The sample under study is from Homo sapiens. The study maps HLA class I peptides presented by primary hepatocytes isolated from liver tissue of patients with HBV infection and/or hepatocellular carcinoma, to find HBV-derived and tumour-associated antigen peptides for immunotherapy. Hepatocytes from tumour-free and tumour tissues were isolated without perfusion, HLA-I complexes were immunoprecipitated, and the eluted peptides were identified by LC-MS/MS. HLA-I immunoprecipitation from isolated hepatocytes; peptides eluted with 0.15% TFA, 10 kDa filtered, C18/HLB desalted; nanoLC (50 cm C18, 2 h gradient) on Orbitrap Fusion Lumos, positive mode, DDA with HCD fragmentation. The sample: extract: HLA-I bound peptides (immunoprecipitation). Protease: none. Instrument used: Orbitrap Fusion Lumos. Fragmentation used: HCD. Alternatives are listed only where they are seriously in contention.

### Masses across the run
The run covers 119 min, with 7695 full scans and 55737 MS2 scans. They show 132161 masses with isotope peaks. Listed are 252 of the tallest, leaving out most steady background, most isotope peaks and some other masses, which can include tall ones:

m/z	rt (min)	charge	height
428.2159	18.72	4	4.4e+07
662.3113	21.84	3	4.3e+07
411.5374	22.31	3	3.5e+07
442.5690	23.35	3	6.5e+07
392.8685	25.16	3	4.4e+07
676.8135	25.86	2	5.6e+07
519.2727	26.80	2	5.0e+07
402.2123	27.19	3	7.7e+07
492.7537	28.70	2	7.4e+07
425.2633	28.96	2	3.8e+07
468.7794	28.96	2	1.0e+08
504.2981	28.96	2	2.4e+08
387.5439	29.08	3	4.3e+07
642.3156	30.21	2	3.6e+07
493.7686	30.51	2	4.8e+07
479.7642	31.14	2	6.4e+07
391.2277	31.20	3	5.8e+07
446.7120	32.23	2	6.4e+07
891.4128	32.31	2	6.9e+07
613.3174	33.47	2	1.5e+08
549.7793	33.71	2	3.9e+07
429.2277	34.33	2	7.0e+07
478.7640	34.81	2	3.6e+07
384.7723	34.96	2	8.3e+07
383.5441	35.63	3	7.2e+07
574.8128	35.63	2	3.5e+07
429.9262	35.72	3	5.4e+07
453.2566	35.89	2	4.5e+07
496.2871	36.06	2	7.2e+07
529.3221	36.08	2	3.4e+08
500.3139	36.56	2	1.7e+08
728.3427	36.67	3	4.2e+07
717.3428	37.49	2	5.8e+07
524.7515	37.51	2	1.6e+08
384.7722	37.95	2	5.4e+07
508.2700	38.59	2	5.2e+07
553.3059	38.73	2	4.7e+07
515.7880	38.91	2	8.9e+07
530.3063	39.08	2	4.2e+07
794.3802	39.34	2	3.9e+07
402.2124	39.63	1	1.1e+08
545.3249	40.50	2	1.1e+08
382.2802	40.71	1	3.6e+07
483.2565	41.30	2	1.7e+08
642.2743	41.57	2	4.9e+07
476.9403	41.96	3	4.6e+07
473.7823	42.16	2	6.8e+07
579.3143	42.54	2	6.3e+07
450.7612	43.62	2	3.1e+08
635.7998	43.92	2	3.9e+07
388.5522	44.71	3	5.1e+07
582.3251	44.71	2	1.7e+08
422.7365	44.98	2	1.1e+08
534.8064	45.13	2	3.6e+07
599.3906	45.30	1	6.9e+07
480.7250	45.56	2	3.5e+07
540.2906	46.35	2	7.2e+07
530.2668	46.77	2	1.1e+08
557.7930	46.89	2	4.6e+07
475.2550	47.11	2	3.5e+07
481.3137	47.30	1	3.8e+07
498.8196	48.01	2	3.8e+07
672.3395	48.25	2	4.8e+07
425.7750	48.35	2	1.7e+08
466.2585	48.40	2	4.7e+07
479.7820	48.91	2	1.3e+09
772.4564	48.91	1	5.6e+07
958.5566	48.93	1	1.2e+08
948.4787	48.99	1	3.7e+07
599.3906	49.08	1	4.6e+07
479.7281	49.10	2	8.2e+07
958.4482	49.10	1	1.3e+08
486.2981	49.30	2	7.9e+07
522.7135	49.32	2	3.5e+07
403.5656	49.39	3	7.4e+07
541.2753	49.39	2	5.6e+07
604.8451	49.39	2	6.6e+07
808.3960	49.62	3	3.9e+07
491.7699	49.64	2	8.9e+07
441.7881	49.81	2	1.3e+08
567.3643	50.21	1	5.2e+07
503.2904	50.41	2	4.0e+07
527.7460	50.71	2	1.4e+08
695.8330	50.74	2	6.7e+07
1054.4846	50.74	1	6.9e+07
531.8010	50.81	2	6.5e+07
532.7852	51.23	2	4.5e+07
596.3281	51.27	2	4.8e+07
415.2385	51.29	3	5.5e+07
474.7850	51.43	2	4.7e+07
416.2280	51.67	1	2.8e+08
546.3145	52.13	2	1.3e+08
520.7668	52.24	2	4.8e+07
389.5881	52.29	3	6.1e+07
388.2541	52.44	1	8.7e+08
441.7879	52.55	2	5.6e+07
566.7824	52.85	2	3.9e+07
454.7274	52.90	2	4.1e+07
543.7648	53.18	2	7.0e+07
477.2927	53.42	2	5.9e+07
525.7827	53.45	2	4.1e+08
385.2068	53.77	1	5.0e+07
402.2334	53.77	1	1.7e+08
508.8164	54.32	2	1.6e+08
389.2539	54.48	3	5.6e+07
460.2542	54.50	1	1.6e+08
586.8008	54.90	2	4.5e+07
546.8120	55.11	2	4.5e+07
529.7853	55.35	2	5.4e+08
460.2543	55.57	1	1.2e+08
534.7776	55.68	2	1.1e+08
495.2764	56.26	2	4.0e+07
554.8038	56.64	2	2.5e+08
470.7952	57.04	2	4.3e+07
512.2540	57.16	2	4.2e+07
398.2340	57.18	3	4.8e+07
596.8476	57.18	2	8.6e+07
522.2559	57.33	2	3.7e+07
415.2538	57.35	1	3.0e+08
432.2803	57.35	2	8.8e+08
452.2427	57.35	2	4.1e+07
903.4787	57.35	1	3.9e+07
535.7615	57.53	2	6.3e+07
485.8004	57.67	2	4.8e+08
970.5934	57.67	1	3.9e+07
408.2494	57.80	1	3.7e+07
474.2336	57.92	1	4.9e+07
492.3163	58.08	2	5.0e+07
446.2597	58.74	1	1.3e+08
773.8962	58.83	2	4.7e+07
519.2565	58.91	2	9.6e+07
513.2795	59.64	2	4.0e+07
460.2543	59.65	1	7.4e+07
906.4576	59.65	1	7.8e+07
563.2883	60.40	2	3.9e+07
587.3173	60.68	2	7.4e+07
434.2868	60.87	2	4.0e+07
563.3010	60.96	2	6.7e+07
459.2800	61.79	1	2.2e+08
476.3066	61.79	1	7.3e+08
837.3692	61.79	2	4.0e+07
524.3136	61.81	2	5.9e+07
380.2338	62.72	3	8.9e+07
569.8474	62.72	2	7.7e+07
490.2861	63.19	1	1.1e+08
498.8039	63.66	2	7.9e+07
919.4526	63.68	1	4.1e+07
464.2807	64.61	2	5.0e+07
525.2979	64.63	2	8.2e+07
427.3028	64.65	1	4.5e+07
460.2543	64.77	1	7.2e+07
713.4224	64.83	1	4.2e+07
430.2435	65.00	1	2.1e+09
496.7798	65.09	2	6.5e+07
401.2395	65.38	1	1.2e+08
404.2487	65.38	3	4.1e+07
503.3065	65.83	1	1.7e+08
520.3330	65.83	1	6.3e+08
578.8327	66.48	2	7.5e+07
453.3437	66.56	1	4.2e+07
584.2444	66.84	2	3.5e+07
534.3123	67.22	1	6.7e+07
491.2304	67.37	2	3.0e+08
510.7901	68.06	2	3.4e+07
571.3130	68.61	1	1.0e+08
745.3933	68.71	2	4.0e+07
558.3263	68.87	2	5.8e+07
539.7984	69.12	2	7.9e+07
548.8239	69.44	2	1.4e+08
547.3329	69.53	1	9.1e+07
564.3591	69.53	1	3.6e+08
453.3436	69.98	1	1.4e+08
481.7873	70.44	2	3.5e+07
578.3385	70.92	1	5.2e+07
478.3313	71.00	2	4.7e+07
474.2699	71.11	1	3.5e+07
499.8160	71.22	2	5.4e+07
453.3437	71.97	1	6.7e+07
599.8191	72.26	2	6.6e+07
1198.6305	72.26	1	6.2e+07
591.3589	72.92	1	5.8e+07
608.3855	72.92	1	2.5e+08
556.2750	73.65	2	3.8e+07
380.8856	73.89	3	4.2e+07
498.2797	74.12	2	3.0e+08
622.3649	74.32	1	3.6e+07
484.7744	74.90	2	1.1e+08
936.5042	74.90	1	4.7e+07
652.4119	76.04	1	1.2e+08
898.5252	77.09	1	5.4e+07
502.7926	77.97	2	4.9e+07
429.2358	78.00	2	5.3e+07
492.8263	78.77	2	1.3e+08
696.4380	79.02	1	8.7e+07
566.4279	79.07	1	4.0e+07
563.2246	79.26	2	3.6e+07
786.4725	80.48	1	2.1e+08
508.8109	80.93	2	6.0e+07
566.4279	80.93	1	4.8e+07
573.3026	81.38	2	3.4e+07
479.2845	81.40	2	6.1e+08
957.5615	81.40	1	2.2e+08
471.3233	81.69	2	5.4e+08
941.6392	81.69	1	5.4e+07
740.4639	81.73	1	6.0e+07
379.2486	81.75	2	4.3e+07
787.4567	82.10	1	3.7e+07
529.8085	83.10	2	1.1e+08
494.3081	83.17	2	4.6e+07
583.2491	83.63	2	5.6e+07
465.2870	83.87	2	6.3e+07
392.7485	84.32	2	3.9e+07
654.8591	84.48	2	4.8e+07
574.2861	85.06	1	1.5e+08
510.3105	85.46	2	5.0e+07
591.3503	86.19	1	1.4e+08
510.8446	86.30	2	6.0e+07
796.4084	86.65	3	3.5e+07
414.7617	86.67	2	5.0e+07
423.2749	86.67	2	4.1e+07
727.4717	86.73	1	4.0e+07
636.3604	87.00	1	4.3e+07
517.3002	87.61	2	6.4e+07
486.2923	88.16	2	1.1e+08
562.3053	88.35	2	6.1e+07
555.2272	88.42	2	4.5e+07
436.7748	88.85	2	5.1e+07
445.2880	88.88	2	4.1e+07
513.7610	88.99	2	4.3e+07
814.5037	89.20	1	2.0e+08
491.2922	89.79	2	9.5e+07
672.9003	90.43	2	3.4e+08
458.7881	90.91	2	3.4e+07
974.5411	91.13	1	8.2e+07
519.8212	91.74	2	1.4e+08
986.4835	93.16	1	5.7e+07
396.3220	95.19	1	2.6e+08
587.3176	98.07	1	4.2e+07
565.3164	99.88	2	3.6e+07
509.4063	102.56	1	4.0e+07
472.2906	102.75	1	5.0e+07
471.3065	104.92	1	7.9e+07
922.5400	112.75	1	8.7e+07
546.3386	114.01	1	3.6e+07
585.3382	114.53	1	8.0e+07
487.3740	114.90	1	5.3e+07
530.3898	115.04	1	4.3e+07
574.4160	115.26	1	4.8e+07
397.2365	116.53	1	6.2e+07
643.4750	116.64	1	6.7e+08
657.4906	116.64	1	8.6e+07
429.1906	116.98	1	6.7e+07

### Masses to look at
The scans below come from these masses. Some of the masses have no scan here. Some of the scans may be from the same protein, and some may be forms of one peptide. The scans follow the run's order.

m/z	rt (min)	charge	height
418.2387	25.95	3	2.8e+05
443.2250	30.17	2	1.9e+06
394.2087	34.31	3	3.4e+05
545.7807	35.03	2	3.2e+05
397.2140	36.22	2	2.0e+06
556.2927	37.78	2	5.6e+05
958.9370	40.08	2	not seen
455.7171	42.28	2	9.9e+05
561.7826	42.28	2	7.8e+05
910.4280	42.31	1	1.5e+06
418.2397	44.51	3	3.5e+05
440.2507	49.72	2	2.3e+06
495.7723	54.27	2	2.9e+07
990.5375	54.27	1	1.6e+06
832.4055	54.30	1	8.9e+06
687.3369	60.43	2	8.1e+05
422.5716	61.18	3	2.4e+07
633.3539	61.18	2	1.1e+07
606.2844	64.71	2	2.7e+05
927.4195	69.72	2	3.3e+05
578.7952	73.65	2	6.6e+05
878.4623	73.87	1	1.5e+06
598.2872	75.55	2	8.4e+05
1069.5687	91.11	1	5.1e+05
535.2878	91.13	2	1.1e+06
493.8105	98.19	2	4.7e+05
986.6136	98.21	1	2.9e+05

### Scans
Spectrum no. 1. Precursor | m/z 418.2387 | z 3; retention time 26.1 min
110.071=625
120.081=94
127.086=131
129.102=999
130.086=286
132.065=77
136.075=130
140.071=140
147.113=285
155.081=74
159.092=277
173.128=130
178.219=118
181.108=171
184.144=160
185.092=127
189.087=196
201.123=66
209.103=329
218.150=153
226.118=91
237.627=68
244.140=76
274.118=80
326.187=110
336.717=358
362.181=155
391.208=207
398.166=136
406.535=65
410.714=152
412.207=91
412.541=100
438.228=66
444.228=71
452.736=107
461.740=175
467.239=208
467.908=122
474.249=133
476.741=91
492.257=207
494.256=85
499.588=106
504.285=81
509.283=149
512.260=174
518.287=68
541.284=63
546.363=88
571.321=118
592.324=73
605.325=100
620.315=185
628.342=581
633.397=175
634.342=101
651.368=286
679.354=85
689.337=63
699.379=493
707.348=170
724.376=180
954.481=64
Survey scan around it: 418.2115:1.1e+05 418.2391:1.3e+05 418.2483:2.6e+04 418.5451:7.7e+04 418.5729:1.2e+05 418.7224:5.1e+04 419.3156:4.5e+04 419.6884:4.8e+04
Peak assignments:
120.081,Imm-F
129.102,y1-H2O
130.086,y1-NH3
147.113,y1
201.123,y2-NH3
218.150,y2
237.627,b4-H2O++
244.140,b2
391.208,b3
452.736,b8-H2O++
461.740,b8++
474.249,b4-H2O
492.257,b4
509.283,b9-H2O++
518.287,b9++
546.363,y5
592.324,a5
620.315,b5
633.397,y6
679.354,a6
689.337,b6-H2O
707.348,b6
Peptide call: RSFTQSKSLAK
ID confidence: high
Protein: Zinc finger protein 787 (ZNF787, Q6DD87)

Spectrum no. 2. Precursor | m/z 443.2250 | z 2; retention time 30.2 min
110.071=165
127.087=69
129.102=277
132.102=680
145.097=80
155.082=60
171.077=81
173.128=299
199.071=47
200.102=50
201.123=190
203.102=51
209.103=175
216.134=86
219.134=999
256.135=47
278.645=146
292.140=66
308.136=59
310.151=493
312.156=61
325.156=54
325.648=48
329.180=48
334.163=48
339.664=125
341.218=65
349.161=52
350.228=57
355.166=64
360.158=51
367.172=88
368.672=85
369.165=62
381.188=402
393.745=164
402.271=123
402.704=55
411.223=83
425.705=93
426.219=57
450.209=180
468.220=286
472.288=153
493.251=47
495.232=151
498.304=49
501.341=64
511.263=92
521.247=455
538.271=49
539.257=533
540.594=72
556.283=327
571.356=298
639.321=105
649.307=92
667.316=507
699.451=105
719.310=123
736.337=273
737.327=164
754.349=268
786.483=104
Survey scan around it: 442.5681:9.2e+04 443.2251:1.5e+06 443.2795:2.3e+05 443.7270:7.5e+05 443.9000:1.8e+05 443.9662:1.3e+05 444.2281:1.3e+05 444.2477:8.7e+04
Peak assignments:
110.071,Imm-H
132.102,y1
145.097,a2
155.082,b2-H2O
200.102,int(AQ)
201.123,y2-H2O
209.103,int(AH)
219.134,y2
292.140,b3-H2O
310.151,b3
325.156,b7-H2O++
325.648,b7-NH3++
329.180,y3-H2O
334.163,b7++
367.172,int(AHAS)
368.672,b8-H2O++
369.165,b8-NH3++
381.188,b4
450.209,b5-H2O
468.220,b5
511.263,a6
521.247,b6-H2O
539.257,b6
639.321,a7
649.307,b7-H2O
667.316,b7
736.337,b8-H2O
737.327,b8-NH3
754.349,b8
Peptide call: TAHASAQSL
ID confidence: high
Protein: Tumor protein D53 (TPD52L1, Q16890)

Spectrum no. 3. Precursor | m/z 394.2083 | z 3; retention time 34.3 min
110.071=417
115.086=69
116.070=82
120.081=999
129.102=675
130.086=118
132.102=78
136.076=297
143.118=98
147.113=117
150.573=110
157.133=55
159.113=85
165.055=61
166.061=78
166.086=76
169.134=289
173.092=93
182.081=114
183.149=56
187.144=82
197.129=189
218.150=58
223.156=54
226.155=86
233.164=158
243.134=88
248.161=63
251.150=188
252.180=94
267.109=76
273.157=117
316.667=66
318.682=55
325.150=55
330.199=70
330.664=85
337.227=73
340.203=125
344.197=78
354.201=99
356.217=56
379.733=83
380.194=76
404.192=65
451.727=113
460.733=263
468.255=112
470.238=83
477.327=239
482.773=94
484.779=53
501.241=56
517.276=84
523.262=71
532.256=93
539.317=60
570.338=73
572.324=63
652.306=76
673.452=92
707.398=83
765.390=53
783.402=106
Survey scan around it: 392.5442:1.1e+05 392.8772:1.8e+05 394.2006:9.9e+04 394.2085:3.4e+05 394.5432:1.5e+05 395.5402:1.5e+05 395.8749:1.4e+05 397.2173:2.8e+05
Peak assignments:
110.071,Imm-H
120.081,Imm-F
132.102,y1
233.164,a2
243.134,y2-H2O
318.682,y5-H2O++
380.194,y3-H2O
451.727,b7-H2O++
460.733,b7++
517.276,y8++
523.262,int(HEKQ)
765.390,b6-H2O
783.402,b6
Peptide call: FLHEKQHEL
ID confidence: fairly high
Protein: Kalirin (KALRN, O60229)

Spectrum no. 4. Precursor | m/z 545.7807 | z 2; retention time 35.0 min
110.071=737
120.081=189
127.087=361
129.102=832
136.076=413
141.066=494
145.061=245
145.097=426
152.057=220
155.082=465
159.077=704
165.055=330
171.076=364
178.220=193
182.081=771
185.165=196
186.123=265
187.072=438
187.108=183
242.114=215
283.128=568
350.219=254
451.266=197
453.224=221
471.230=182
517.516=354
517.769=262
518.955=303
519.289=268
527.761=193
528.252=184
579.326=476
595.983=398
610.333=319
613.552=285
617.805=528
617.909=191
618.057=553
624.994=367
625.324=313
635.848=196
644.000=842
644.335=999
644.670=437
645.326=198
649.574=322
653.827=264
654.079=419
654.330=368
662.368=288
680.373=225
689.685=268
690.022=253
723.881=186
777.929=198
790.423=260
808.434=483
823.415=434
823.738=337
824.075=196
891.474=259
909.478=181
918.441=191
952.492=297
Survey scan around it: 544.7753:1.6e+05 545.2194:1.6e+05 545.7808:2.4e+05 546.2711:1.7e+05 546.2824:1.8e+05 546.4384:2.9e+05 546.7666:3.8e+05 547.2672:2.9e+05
Peak assignments:
110.071,Imm-H
136.076,Imm-Y
182.081,y1
185.165,a2
283.128,y2
350.219,b3
451.266,b4
579.326,b5
662.368,b6-H2O
680.373,b6
790.423,b7-H2O
808.434,b7
891.474,b8-H2O
909.478,b8
Peptide call: VIHTQTQTY
ID confidence: high
Protein: SH3 domain-containing protein 21 (SH3D21, A4FU49)

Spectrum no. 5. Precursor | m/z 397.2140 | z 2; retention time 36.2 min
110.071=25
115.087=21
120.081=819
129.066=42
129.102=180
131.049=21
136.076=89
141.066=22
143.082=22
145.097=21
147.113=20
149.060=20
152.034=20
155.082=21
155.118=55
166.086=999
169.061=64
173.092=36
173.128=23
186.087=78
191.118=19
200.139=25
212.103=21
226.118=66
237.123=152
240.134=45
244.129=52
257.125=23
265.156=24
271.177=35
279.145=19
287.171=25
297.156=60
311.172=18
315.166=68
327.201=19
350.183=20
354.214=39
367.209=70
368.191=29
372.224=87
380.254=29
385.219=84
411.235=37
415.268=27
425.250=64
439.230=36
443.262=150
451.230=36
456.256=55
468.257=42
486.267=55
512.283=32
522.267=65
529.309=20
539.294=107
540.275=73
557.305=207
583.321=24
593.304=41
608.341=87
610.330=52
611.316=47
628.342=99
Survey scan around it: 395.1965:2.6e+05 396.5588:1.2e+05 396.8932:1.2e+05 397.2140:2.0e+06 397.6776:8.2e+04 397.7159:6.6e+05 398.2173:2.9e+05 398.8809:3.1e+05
Peak assignments:
115.087,int(AA-CO)
120.081,Imm-F
143.082,int(AA)
145.097,int(AT-CO)
155.082,int(AT-H2O)
166.086,y1
169.061,b2-NH3
173.092,int(AT)
186.087,b2
200.139,int(KA)
226.118,int(ATA-H2O)
237.123,y2
244.129,int(ATA)
297.156,b3-NH3
315.166,int(ATAA)
367.209,b4-H2O
368.191,b4-NH3
372.224,int(KATA)
385.219,b4
468.257,b5-H2O
486.267,b5
529.309,a6
539.294,b6-H2O
540.275,b6-NH3
557.305,b6
608.341,y6
610.330,b7-H2O
611.316,b7-NH3
628.342,b7
Peptide call: GQKATAAF
ID confidence: high
Protein: Tumor protein D53 (TPD52L1, Q16890)

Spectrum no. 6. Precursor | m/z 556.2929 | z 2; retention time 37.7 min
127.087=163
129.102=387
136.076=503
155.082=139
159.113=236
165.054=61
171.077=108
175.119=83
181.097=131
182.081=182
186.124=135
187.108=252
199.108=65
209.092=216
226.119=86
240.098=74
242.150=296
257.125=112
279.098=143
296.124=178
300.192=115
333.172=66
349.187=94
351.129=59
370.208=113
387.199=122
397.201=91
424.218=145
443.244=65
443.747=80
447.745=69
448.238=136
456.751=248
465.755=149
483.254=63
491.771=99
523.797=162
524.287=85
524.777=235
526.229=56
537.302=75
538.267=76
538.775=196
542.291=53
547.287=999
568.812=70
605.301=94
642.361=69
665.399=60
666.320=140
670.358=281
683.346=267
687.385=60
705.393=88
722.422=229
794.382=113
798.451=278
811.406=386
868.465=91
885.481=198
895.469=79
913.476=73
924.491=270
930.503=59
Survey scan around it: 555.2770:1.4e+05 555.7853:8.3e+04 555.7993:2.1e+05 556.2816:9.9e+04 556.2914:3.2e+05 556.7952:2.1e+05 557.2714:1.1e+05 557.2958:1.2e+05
Peak assignments:
136.076,Imm-Y
182.081,y1
186.124,int(GK)
199.108,a2
209.092,b2-H2O
279.098,y2-NH3
296.124,y2
349.187,int(YGK)
424.218,y3
443.244,y7++
456.751,b8-H2O++
465.755,b8++
483.254,y8-NH3++
491.771,y8++
537.302,y4
547.287,precursor-H2O++
665.399,y5
670.358,b6-H2O
705.393,y6-NH3
722.422,y6
798.451,b7-H2O
885.481,y7
913.476,b8-NH3
930.503,b8
Peptide call: EPYGKIKNY
ID confidence: high
Protein: Matrin-3 (MATR3, P43243)

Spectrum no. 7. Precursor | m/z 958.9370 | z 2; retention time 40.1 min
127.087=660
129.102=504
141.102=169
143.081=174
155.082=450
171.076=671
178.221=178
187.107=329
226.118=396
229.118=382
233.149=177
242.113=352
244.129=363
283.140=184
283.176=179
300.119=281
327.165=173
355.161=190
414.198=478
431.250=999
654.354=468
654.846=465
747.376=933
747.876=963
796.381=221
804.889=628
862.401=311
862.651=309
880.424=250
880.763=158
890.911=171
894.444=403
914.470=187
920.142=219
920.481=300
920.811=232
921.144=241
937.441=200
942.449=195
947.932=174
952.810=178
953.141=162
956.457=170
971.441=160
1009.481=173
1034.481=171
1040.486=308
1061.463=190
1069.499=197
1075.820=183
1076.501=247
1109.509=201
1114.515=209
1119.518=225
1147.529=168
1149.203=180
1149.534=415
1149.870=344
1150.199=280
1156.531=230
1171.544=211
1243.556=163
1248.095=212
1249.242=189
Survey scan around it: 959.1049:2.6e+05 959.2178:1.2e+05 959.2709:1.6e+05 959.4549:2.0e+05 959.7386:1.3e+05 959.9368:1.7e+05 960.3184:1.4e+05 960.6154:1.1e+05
Peak assignments: none made
Peptide call: no confident match

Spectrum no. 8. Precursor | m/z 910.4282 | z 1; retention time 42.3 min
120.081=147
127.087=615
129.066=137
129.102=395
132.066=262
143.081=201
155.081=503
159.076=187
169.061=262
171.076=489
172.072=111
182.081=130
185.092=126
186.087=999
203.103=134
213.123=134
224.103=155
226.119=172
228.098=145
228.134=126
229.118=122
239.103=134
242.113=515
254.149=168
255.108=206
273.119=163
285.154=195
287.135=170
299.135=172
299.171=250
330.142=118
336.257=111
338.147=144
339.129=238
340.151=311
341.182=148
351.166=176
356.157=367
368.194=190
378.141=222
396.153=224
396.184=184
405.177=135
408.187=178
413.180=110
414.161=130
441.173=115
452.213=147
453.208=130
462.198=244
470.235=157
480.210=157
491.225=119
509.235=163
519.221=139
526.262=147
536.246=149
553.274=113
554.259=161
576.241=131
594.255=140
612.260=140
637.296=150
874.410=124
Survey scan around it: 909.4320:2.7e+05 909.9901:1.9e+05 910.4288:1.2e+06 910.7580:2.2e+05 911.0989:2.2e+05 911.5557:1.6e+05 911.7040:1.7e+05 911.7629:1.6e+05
Peak assignments:
182.081,y1
186.087,b2
239.103,y2
255.108,int(NGT-H2O)
273.119,int(NGT)
285.154,int(ING)
299.171,b3
340.151,y3
396.184,b4-NH3
453.208,b5-NH3
470.235,b5
480.210,y5-H2O
553.274,b6-H2O
554.259,b6-NH3
594.255,y6-H2O
612.260,y6
Peptide call: GQINGTTGY
ID confidence: high
Protein: 5-taurinomethyluridine-[tRNA] synthase subunit MTO1, mitochondrial (MTO1, Q9Y2Z2)

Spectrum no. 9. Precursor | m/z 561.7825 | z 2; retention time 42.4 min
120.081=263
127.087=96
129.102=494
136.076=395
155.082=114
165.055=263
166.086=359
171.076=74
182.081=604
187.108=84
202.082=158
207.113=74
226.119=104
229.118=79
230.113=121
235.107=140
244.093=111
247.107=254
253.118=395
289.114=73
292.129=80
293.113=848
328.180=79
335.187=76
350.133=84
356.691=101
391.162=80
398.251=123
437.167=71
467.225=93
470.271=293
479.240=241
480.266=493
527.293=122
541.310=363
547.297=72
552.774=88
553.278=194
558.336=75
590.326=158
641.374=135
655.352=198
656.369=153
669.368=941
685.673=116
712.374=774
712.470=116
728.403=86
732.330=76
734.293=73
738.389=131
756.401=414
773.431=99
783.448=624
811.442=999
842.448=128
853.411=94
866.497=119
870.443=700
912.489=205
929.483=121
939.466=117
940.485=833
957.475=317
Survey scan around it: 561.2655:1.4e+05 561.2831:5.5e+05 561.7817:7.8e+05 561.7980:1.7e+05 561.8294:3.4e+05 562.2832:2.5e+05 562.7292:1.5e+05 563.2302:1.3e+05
Peak assignments:
120.081,Imm-F
166.086,y1
235.107,y2-H2O
253.118,y2
289.114,int(SNS)
335.187,b6++
350.133,y3-NH3
437.167,y4-NH3
470.271,b4
479.240,b9++
541.310,b5
552.774,precursor-H2O++
641.374,a6
669.368,b6
728.403,a7
738.389,b7-H2O
756.401,b7
842.448,a8
853.411,b8-NH3
870.443,b8
929.483,a9
939.466,b9-H2O
957.475,b9
Peptide call: RLAEAQSNSF
ID confidence: high
Protein: Zinc finger matrin-type protein 3 (ZMAT3, Q9HA38)
Further peaks fit a co-eluting peptide: RIQEQGVEY, 2+, precursor 561.28. Ions: y1 182.081, b3 398.251, b4 527.293, b5 655.352, b6 712.374, b7 811.442, b8 940.485

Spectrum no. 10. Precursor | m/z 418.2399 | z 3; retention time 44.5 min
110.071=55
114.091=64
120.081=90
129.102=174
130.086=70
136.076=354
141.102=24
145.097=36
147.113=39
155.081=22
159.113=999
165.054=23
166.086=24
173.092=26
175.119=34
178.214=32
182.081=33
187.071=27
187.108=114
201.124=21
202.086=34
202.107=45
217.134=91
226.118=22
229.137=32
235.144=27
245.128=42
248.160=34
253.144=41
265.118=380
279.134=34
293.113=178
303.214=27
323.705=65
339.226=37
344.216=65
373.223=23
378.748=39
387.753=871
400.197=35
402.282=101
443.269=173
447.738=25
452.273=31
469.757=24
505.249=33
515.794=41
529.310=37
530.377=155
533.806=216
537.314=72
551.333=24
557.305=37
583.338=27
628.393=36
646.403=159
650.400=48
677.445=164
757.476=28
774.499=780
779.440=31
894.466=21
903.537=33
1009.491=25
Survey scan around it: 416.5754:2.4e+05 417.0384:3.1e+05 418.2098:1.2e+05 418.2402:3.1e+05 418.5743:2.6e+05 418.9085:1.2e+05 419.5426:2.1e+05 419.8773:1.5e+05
Peak assignments:
120.081,Imm-F
129.102,y1-H2O
130.086,y1-NH3
136.076,Imm-Y
147.113,y1
159.113,a2
187.108,b2
217.134,int(PF-CO)
245.128,int(PF)
265.118,int(YE-CO)
293.113,int(YE)
303.214,y2
339.226,y5++
373.223,int(PFK)
387.753,y6++
402.282,y3
443.269,y7-H2O++
452.273,y7++
530.377,y4
533.806,y8++
583.338,y9++
628.393,int(PFKVR)
677.445,y5
757.476,y6-NH3
774.499,y6
903.537,y7
Peptide call: SVYEPFKVRK
ID confidence: high
Protein: Zinc finger protein 532 (ZNF532, Q9HCE3)

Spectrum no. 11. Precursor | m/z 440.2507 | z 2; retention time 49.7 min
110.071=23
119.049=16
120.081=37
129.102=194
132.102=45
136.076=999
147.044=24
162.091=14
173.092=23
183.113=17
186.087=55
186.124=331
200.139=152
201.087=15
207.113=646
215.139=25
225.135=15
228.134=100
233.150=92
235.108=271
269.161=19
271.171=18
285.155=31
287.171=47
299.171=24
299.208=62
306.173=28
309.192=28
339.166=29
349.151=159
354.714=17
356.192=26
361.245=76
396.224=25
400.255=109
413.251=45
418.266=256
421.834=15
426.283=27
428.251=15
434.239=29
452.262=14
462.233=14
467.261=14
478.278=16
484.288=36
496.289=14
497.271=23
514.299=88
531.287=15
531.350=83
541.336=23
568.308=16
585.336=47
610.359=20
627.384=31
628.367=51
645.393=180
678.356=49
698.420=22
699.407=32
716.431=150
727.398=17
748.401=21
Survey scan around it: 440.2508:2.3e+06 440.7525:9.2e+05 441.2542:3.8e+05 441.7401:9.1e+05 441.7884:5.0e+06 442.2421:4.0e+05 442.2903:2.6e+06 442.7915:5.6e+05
Peak assignments:
132.102,y1
136.076,Imm-Y
186.087,int(AN)
186.124,int(GK)
200.139,int(NI-CO)
207.113,a2
215.139,y2-H2O
228.134,int(NI)
233.150,y2
235.108,b2
269.161,int(GKT-H2O)
285.155,int(NIG)
287.171,int(GKT)
299.171,int(ANI)
299.208,int(IGK)
349.151,b3
356.192,int(ANIG)
361.245,y3
400.255,y4-H2O
413.251,int(NIGK)
418.266,y4
434.239,a4
462.233,b4
531.350,y5
627.384,y6-H2O
628.367,y6-NH3
645.393,y6
698.420,y7-H2O
699.407,y7-NH3
716.431,y7
748.401,b7
Peptide call: YANIGKTL
ID confidence: high
Protein: Regulator of microtubule dynamics protein 2 (RMDN2, Q96LZ7)

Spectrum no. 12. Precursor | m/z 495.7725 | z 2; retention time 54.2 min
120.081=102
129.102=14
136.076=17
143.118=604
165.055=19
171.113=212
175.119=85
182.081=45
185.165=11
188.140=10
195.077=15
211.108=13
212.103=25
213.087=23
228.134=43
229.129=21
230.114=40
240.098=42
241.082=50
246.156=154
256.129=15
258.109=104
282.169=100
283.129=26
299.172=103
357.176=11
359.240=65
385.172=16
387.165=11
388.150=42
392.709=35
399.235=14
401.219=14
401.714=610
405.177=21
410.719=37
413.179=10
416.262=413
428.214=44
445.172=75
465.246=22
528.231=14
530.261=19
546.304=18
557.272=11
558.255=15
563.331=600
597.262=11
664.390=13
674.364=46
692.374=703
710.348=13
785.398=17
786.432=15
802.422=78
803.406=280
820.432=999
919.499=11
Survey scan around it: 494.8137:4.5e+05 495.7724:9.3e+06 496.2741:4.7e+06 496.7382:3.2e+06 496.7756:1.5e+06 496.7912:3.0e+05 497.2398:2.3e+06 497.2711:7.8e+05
Peak assignments:
120.081,Imm-F
143.118,a2
171.113,b2
175.119,y1
228.134,int(VQ)
229.129,y2-NH3
230.114,int(QE-CO)
240.098,int(QE-H2O)
246.156,y2
258.109,int(QE)
282.169,y5++
299.172,b3
357.176,int(VQE)
359.240,y3
387.165,int(QEF-H2O)
399.235,y4-NH3
401.714,y7-H2O++
405.177,int(QEF)
410.719,y7++
416.262,y4
428.214,b4
546.304,y5-NH3
557.272,b5-H2O
558.255,b5-NH3
563.331,y5
674.364,y6-H2O
692.374,y6
802.422,y7-H2O
803.406,y7-NH3
820.432,y7
919.499,y8
Peptide call: AVQEFGLAR
ID confidence: high
Protein: PRELI domain-containing protein 1, mitochondrial (PRELID1, Q9Y255)

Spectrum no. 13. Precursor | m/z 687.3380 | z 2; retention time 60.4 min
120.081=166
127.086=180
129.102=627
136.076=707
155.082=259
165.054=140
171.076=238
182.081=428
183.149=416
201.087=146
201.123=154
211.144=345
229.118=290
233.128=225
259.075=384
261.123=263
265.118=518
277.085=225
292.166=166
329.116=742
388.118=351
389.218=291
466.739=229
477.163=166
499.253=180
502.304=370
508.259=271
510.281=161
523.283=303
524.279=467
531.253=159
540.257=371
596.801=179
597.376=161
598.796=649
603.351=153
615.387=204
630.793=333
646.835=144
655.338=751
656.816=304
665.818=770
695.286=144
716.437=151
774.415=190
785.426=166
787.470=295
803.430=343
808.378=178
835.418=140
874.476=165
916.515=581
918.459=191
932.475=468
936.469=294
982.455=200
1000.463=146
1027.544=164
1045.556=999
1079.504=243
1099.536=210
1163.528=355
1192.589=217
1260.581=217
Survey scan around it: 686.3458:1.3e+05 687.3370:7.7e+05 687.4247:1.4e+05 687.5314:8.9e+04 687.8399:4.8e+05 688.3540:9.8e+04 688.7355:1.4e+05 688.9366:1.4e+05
Peak assignments:
136.076,Imm-Y
182.081,y1
183.149,a2
211.144,b2
265.118,y2-CH4SO
329.116,y2
389.218,int(PYK)
477.163,int(AEEM[Oxidation])
502.304,b4
523.283,b9++
596.801,b10++
597.376,b5-H2O
598.796,y10-CH4SO++
603.351,int(PYKIT)
615.387,b5
630.793,y10++
655.338,precursor-CH4SO++
695.286,y6-CH4SO
716.437,b6
787.470,b7
808.378,y7-CH4SO
916.515,b8
936.469,y8-CH4SO
982.455,y8-H2O
1000.463,y8
1027.544,b9-H2O
1045.556,b9
1099.536,y9-CH4SO
1163.528,y9
1192.589,b10
1260.581,y10
Peptide call: LPYKITAEEM[Oxidation]Y
ID confidence: high
Protein: Splicing factor 3B subunit 6 (SF3B6, Q9Y3B4)

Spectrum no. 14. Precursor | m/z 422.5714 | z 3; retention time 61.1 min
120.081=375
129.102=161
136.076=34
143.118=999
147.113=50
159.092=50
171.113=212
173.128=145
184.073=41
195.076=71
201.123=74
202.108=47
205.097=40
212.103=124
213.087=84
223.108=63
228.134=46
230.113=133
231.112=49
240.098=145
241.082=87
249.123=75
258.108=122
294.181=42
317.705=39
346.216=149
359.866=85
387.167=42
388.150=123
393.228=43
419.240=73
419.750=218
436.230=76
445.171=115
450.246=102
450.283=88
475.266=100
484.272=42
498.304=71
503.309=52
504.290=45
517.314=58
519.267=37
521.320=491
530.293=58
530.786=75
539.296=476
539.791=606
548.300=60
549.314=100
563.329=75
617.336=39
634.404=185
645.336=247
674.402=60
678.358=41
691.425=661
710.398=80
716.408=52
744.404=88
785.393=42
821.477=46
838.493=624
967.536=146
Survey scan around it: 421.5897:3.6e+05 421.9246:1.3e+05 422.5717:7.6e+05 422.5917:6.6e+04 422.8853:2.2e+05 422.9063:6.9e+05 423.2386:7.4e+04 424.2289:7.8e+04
Relative to scan 12, the neutral mass is about 275.16 Da heavier. Recurring here: scan 12's b2. Moved by the same mass: scan 12's y1 to 450.283 (y3 here), y2 to 521.320 (y4 here), y3 to 634.404 (y5 here), y4 to 691.425 (y6 here), y5 to 838.493 (y7 here).
Peak assignments:
120.081,Imm-F
129.102,y1-H2O
143.118,a2
147.113,y1
171.113,b2
205.097,int(FG)
228.134,int(VQ)
230.113,int(QE-CO)
240.098,int(QE-H2O)
258.108,int(QE)
294.181,y2
317.705,y5++
346.216,y6++
419.750,y7++
450.283,y3
475.266,y8-H2O++
484.272,y8++
503.309,y4-H2O
504.290,y4-NH3
521.320,y4
539.296,y9-H2O++
539.791,y9-NH3++
548.300,y9++
634.404,y5
674.402,y6-NH3
691.425,y6
838.493,y7
967.536,y8
Peptide call: AVQEFGLARFK
ID confidence: high
Protein: PRELI domain-containing protein 1, mitochondrial (PRELID1, Q9Y255)

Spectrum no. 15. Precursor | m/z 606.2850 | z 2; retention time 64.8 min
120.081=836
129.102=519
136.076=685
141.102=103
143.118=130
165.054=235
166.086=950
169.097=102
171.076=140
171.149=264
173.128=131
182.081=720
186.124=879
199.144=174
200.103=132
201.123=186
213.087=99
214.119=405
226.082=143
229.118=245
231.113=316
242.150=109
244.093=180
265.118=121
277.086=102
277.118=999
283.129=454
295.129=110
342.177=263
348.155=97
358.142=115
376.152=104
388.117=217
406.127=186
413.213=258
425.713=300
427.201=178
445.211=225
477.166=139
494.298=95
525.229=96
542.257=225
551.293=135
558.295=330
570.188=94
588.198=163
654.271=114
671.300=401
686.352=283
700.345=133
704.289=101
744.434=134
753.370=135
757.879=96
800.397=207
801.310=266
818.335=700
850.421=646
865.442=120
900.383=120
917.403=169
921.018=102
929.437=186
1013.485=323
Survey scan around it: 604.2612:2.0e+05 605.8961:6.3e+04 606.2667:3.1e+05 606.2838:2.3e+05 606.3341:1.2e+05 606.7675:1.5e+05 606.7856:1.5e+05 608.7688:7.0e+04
Peak assignments:
136.076,Imm-Y
182.081,y1
265.118,y2-H2O
283.129,y2
427.201,b4-H2O
445.211,b4
494.298,b5-CH4SO
558.295,b5
654.271,y5
686.352,b6
800.397,b7
865.442,b8-CH4SO
929.437,b8
Peptide call: M[Oxidation]PSILQNETY
ID confidence: high
Protein: Arf-GAP with SH3 domain, ANK repeat and PH domain-containing protein 2 (ASAP2, O43150)
Further peaks fit a co-eluting peptide: NVQAEEM[Oxidation]VEF, 2+, precursor 606.27. Ions: y1 166.086, b2 214.119, y2 295.129, b3 342.177, b4 413.213, b5 542.257, b6 671.300, b7 818.335, b8 917.403

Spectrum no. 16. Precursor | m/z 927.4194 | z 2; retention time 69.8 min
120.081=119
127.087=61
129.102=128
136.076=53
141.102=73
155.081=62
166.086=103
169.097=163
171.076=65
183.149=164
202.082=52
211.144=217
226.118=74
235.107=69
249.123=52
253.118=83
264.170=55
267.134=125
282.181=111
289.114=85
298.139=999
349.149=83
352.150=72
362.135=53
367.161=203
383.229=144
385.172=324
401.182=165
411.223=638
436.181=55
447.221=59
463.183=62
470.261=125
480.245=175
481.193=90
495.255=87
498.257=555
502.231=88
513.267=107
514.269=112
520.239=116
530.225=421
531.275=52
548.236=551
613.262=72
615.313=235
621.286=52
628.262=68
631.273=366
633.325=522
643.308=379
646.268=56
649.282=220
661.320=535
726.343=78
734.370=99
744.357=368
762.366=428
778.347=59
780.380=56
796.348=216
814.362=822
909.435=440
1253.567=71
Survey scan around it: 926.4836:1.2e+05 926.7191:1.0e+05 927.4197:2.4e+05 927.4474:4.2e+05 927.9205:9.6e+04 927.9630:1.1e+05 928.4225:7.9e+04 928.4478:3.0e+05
Peak assignments:
120.081,Imm-F
166.086,y1
235.107,y2-H2O
253.118,y2
349.149,y4-H2O
367.161,y4
436.181,y5-H2O
447.221,b5
744.357,b9-NH3
1253.567,b15
Peptide call: SSSKGSLGGGFSSGGFSGGSF
ID confidence: fairly high
Protein: Keratin, type I cytoskeletal 10 (KRT10, P13645) (or a close relative), a common contaminant

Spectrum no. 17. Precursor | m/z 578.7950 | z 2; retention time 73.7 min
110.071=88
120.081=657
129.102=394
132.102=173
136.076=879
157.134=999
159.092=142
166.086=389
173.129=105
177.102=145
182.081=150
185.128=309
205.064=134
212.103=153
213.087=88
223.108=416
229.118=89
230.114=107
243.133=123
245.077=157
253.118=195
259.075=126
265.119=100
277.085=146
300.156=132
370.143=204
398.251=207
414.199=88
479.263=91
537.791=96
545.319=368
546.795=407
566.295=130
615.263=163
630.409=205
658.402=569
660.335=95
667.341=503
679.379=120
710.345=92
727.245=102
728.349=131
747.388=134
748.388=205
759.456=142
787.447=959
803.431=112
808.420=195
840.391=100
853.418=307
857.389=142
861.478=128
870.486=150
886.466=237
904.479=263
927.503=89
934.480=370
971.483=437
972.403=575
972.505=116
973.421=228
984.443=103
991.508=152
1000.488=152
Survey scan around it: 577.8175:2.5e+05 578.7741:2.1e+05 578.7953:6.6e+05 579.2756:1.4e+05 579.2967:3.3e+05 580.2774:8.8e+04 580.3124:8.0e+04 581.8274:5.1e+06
Peak assignments:
120.081,Imm-F
166.086,y1
223.108,y2
370.143,y3
398.251,b3
545.319,b4
546.795,precursor-CH4SO++
630.409,a5
658.402,b5
759.456,a6
787.447,b6
808.420,y7-CH4SO
870.486,b7-CH4SO
927.503,b8-CH4SO
934.480,b7
991.508,b8
1000.488,y8
Peptide call: RQIFLEM[Oxidation]GF
ID confidence: high
Protein: Phenylalanine--tRNA ligase alpha subunit (FARSA, Q9Y285)

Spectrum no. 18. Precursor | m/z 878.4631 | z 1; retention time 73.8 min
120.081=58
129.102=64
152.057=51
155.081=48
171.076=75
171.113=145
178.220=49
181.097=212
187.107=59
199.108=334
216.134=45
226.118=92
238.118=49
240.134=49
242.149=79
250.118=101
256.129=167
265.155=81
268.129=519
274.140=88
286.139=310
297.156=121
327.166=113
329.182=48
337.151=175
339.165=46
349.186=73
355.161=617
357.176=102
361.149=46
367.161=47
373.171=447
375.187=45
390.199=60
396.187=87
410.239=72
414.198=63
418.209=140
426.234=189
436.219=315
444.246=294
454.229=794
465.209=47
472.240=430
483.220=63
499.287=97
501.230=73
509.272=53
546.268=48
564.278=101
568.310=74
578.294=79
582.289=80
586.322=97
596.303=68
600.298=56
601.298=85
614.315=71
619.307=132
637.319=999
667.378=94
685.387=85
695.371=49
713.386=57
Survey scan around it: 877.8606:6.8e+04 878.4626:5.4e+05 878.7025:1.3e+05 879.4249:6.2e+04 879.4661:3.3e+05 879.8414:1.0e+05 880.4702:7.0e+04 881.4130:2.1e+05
Peak assignments:
120.081,Imm-F
242.149,b3
265.155,y2
509.272,b6-H2O
586.322,a7
596.303,b7-H2O
614.315,b7
619.307,y6-H2O
637.319,y6
685.387,a8
695.371,b8-H2O
713.386,b8
Peptide call: AGIPTSSVF
ID confidence: fairly high
Protein: Actin-histidine N-methyltransferase (SETD3, Q86TU7)

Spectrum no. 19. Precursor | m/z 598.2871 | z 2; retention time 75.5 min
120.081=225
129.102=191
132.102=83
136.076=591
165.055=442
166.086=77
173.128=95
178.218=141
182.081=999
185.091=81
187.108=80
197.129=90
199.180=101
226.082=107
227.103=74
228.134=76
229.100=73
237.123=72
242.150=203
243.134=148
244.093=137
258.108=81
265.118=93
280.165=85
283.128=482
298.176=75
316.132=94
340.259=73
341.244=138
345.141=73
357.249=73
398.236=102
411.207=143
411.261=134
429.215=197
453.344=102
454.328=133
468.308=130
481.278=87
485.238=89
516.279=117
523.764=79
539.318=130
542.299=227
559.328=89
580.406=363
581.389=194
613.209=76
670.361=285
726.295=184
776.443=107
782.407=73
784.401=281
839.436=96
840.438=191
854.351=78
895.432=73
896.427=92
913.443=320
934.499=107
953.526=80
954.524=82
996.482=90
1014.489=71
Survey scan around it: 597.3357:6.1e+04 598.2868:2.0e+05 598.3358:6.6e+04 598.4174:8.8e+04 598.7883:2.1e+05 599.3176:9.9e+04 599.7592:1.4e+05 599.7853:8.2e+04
Against scan 15, this peptide measures about 16.00 Da lighter. Recurring here: scan 15's y1 and y2. Shifted by that mass: that scan's b4 to 429.215, b5 to 542.299, b6 to 670.361, b7 to 784.401, b8 to 913.443.
Peak assignments:
136.076,Imm-Y
182.081,y1
185.091,int(PS)
226.082,int(NE-H2O)
229.100,b2
242.150,int(LQ)
244.093,int(NE)
265.118,y2-H2O
280.165,int(PSI-H2O)
283.128,y2
298.176,int(PSI)
316.132,b3
345.141,int(NET)
411.207,b4-H2O
411.261,int(PSIL)
429.215,b4
485.238,int(LQNE)
539.318,int(PSILQ)
542.299,b5
670.361,b6
784.401,b7
895.432,b8-H2O
913.443,b8
996.482,b9-H2O
1014.489,b9
Peptide call: MPSILQNETY
ID confidence: high
Protein: Arf-GAP with SH3 domain, ANK repeat and PH domain-containing protein 2 (ASAP2, O43150)

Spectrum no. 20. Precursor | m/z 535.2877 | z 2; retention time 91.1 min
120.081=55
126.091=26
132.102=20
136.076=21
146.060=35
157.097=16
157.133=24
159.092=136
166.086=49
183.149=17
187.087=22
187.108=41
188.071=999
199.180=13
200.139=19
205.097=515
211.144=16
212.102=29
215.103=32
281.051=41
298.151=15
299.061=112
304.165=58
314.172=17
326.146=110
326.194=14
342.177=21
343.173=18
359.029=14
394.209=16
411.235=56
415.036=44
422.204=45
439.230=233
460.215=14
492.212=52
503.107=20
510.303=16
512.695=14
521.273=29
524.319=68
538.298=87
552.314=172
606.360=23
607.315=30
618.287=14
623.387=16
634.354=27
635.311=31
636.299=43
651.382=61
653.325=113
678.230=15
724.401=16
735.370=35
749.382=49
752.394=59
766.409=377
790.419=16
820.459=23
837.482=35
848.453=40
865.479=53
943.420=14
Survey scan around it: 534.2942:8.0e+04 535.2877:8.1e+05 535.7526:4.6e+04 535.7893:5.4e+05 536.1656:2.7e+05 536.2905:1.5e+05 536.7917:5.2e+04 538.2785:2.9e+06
Peak assignments:
159.092,Imm-W
183.149,a2
187.087,y1-H2O
187.108,int(VD-CO)
205.097,y1
211.144,b2
212.102,int(PN)
215.103,int(VD)
304.165,y2
314.172,int(VDV)
326.146,int(PNN)
342.177,int(NNI)
411.235,a4
422.204,b4-NH3
439.230,b4
524.319,a5
538.298,int(PNNIV)
552.314,b5
623.387,a6
634.354,b6-NH3
651.382,b6
653.325,int(PNNIVD)
749.382,b7-NH3
766.409,b7
837.482,a8
848.453,b8-NH3
865.479,b8
Peptide call: LPNNIVDVW
ID confidence: high
Protein: Tyrosyl-DNA phosphodiesterase 2 (TDP2, O95551)

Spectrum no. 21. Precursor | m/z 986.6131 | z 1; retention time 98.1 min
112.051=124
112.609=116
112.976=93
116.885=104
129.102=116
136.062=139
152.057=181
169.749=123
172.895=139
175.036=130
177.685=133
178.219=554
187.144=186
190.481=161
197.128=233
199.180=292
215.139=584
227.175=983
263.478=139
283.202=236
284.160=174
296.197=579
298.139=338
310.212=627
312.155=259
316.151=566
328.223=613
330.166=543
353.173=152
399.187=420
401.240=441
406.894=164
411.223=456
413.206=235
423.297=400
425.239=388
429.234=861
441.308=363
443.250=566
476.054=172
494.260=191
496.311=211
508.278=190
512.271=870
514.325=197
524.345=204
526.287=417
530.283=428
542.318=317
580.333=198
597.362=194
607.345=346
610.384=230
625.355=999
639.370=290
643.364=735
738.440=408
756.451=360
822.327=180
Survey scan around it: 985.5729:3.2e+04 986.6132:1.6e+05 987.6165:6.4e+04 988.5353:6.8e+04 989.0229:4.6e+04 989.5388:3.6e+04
Peak assignments:
199.180,a2
227.175,b2
298.139,int(TDV-H2O)
312.155,int(LTD-H2O)
316.151,int(TDV)
328.223,b3
330.166,int(LTD)
425.239,b4-H2O
429.234,int(LTDV)
443.250,b4
514.325,a5
542.318,b5
625.355,b6-H2O
643.364,b6
738.440,b7-H2O
756.451,b7
Peptide call: ILTDVTLLV
ID confidence: fairly high
Protein: B-cell CLL/lymphoma 6 member B protein (BCL6B, Q8N143)

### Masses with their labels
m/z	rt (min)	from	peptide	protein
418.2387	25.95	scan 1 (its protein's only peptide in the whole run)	RSFTQSKSLAK	ZNF787 (rests on one peptide)
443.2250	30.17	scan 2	TAHASAQSL	TPD52L1
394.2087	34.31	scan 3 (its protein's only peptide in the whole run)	FLHEKQHEL	KALRN (rests on one peptide)
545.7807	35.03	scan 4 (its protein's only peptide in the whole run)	VIHTQTQTY	SH3D21 (rests on one peptide)
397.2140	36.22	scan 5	GQKATAAF	TPD52L1
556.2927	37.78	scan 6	EPYGKIKNY	MATR3
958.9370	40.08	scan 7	not assigned	-
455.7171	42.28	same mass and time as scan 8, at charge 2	GQINGTTGY	MTO1
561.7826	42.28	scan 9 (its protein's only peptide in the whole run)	RLAEAQSNSF	ZMAT3 (rests on one peptide)
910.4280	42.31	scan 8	GQINGTTGY	MTO1
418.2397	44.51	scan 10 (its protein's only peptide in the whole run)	SVYEPFKVRK	ZNF532 (rests on one peptide)
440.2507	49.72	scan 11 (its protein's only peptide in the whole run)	YANIGKTL	RMDN2 (rests on one peptide)
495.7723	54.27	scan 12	AVQEFGLAR	PRELID1
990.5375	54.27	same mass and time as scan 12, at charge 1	AVQEFGLAR	PRELID1
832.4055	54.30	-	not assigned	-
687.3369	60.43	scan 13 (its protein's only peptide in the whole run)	LPYKITAEEM[Oxidation]Y	SF3B6 (rests on one peptide)
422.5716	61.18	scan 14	AVQEFGLARFK	PRELID1
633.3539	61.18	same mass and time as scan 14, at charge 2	AVQEFGLARFK	PRELID1
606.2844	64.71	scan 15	M[Oxidation]PSILQNETY	ASAP2
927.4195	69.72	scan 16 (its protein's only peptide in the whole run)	SSSKGSLGGGFSSGGFSGGSF	KRT10 (or a close relative), a contaminant (rests on one peptide)
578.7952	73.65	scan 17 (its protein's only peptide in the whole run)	RQIFLEM[Oxidation]GF	FARSA (rests on one peptide)
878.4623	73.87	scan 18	AGIPTSSVF	SETD3
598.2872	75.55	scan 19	MPSILQNETY	ASAP2
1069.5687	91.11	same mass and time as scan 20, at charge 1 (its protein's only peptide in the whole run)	LPNNIVDVW	TDP2 (rests on one peptide)
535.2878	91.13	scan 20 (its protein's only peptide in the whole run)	LPNNIVDVW	TDP2 (rests on one peptide)
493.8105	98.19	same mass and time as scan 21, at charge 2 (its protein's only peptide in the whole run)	ILTDVTLLV	BCL6B (rests on one peptide)
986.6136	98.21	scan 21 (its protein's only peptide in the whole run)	ILTDVTLLV	BCL6B (rests on one peptide)

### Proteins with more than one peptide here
- Scans 2 and 5: 2 peptides of Tumor protein D53 (TPD52L1, Q16890). These scans cover residues 107-114 and 182-190 of its 204 residues.
- Scans 12 and 14: 2 peptides of PRELI domain-containing protein 1, mitochondrial (PRELID1, Q9Y255). These scans cover residues 142-152 of its 219 residues.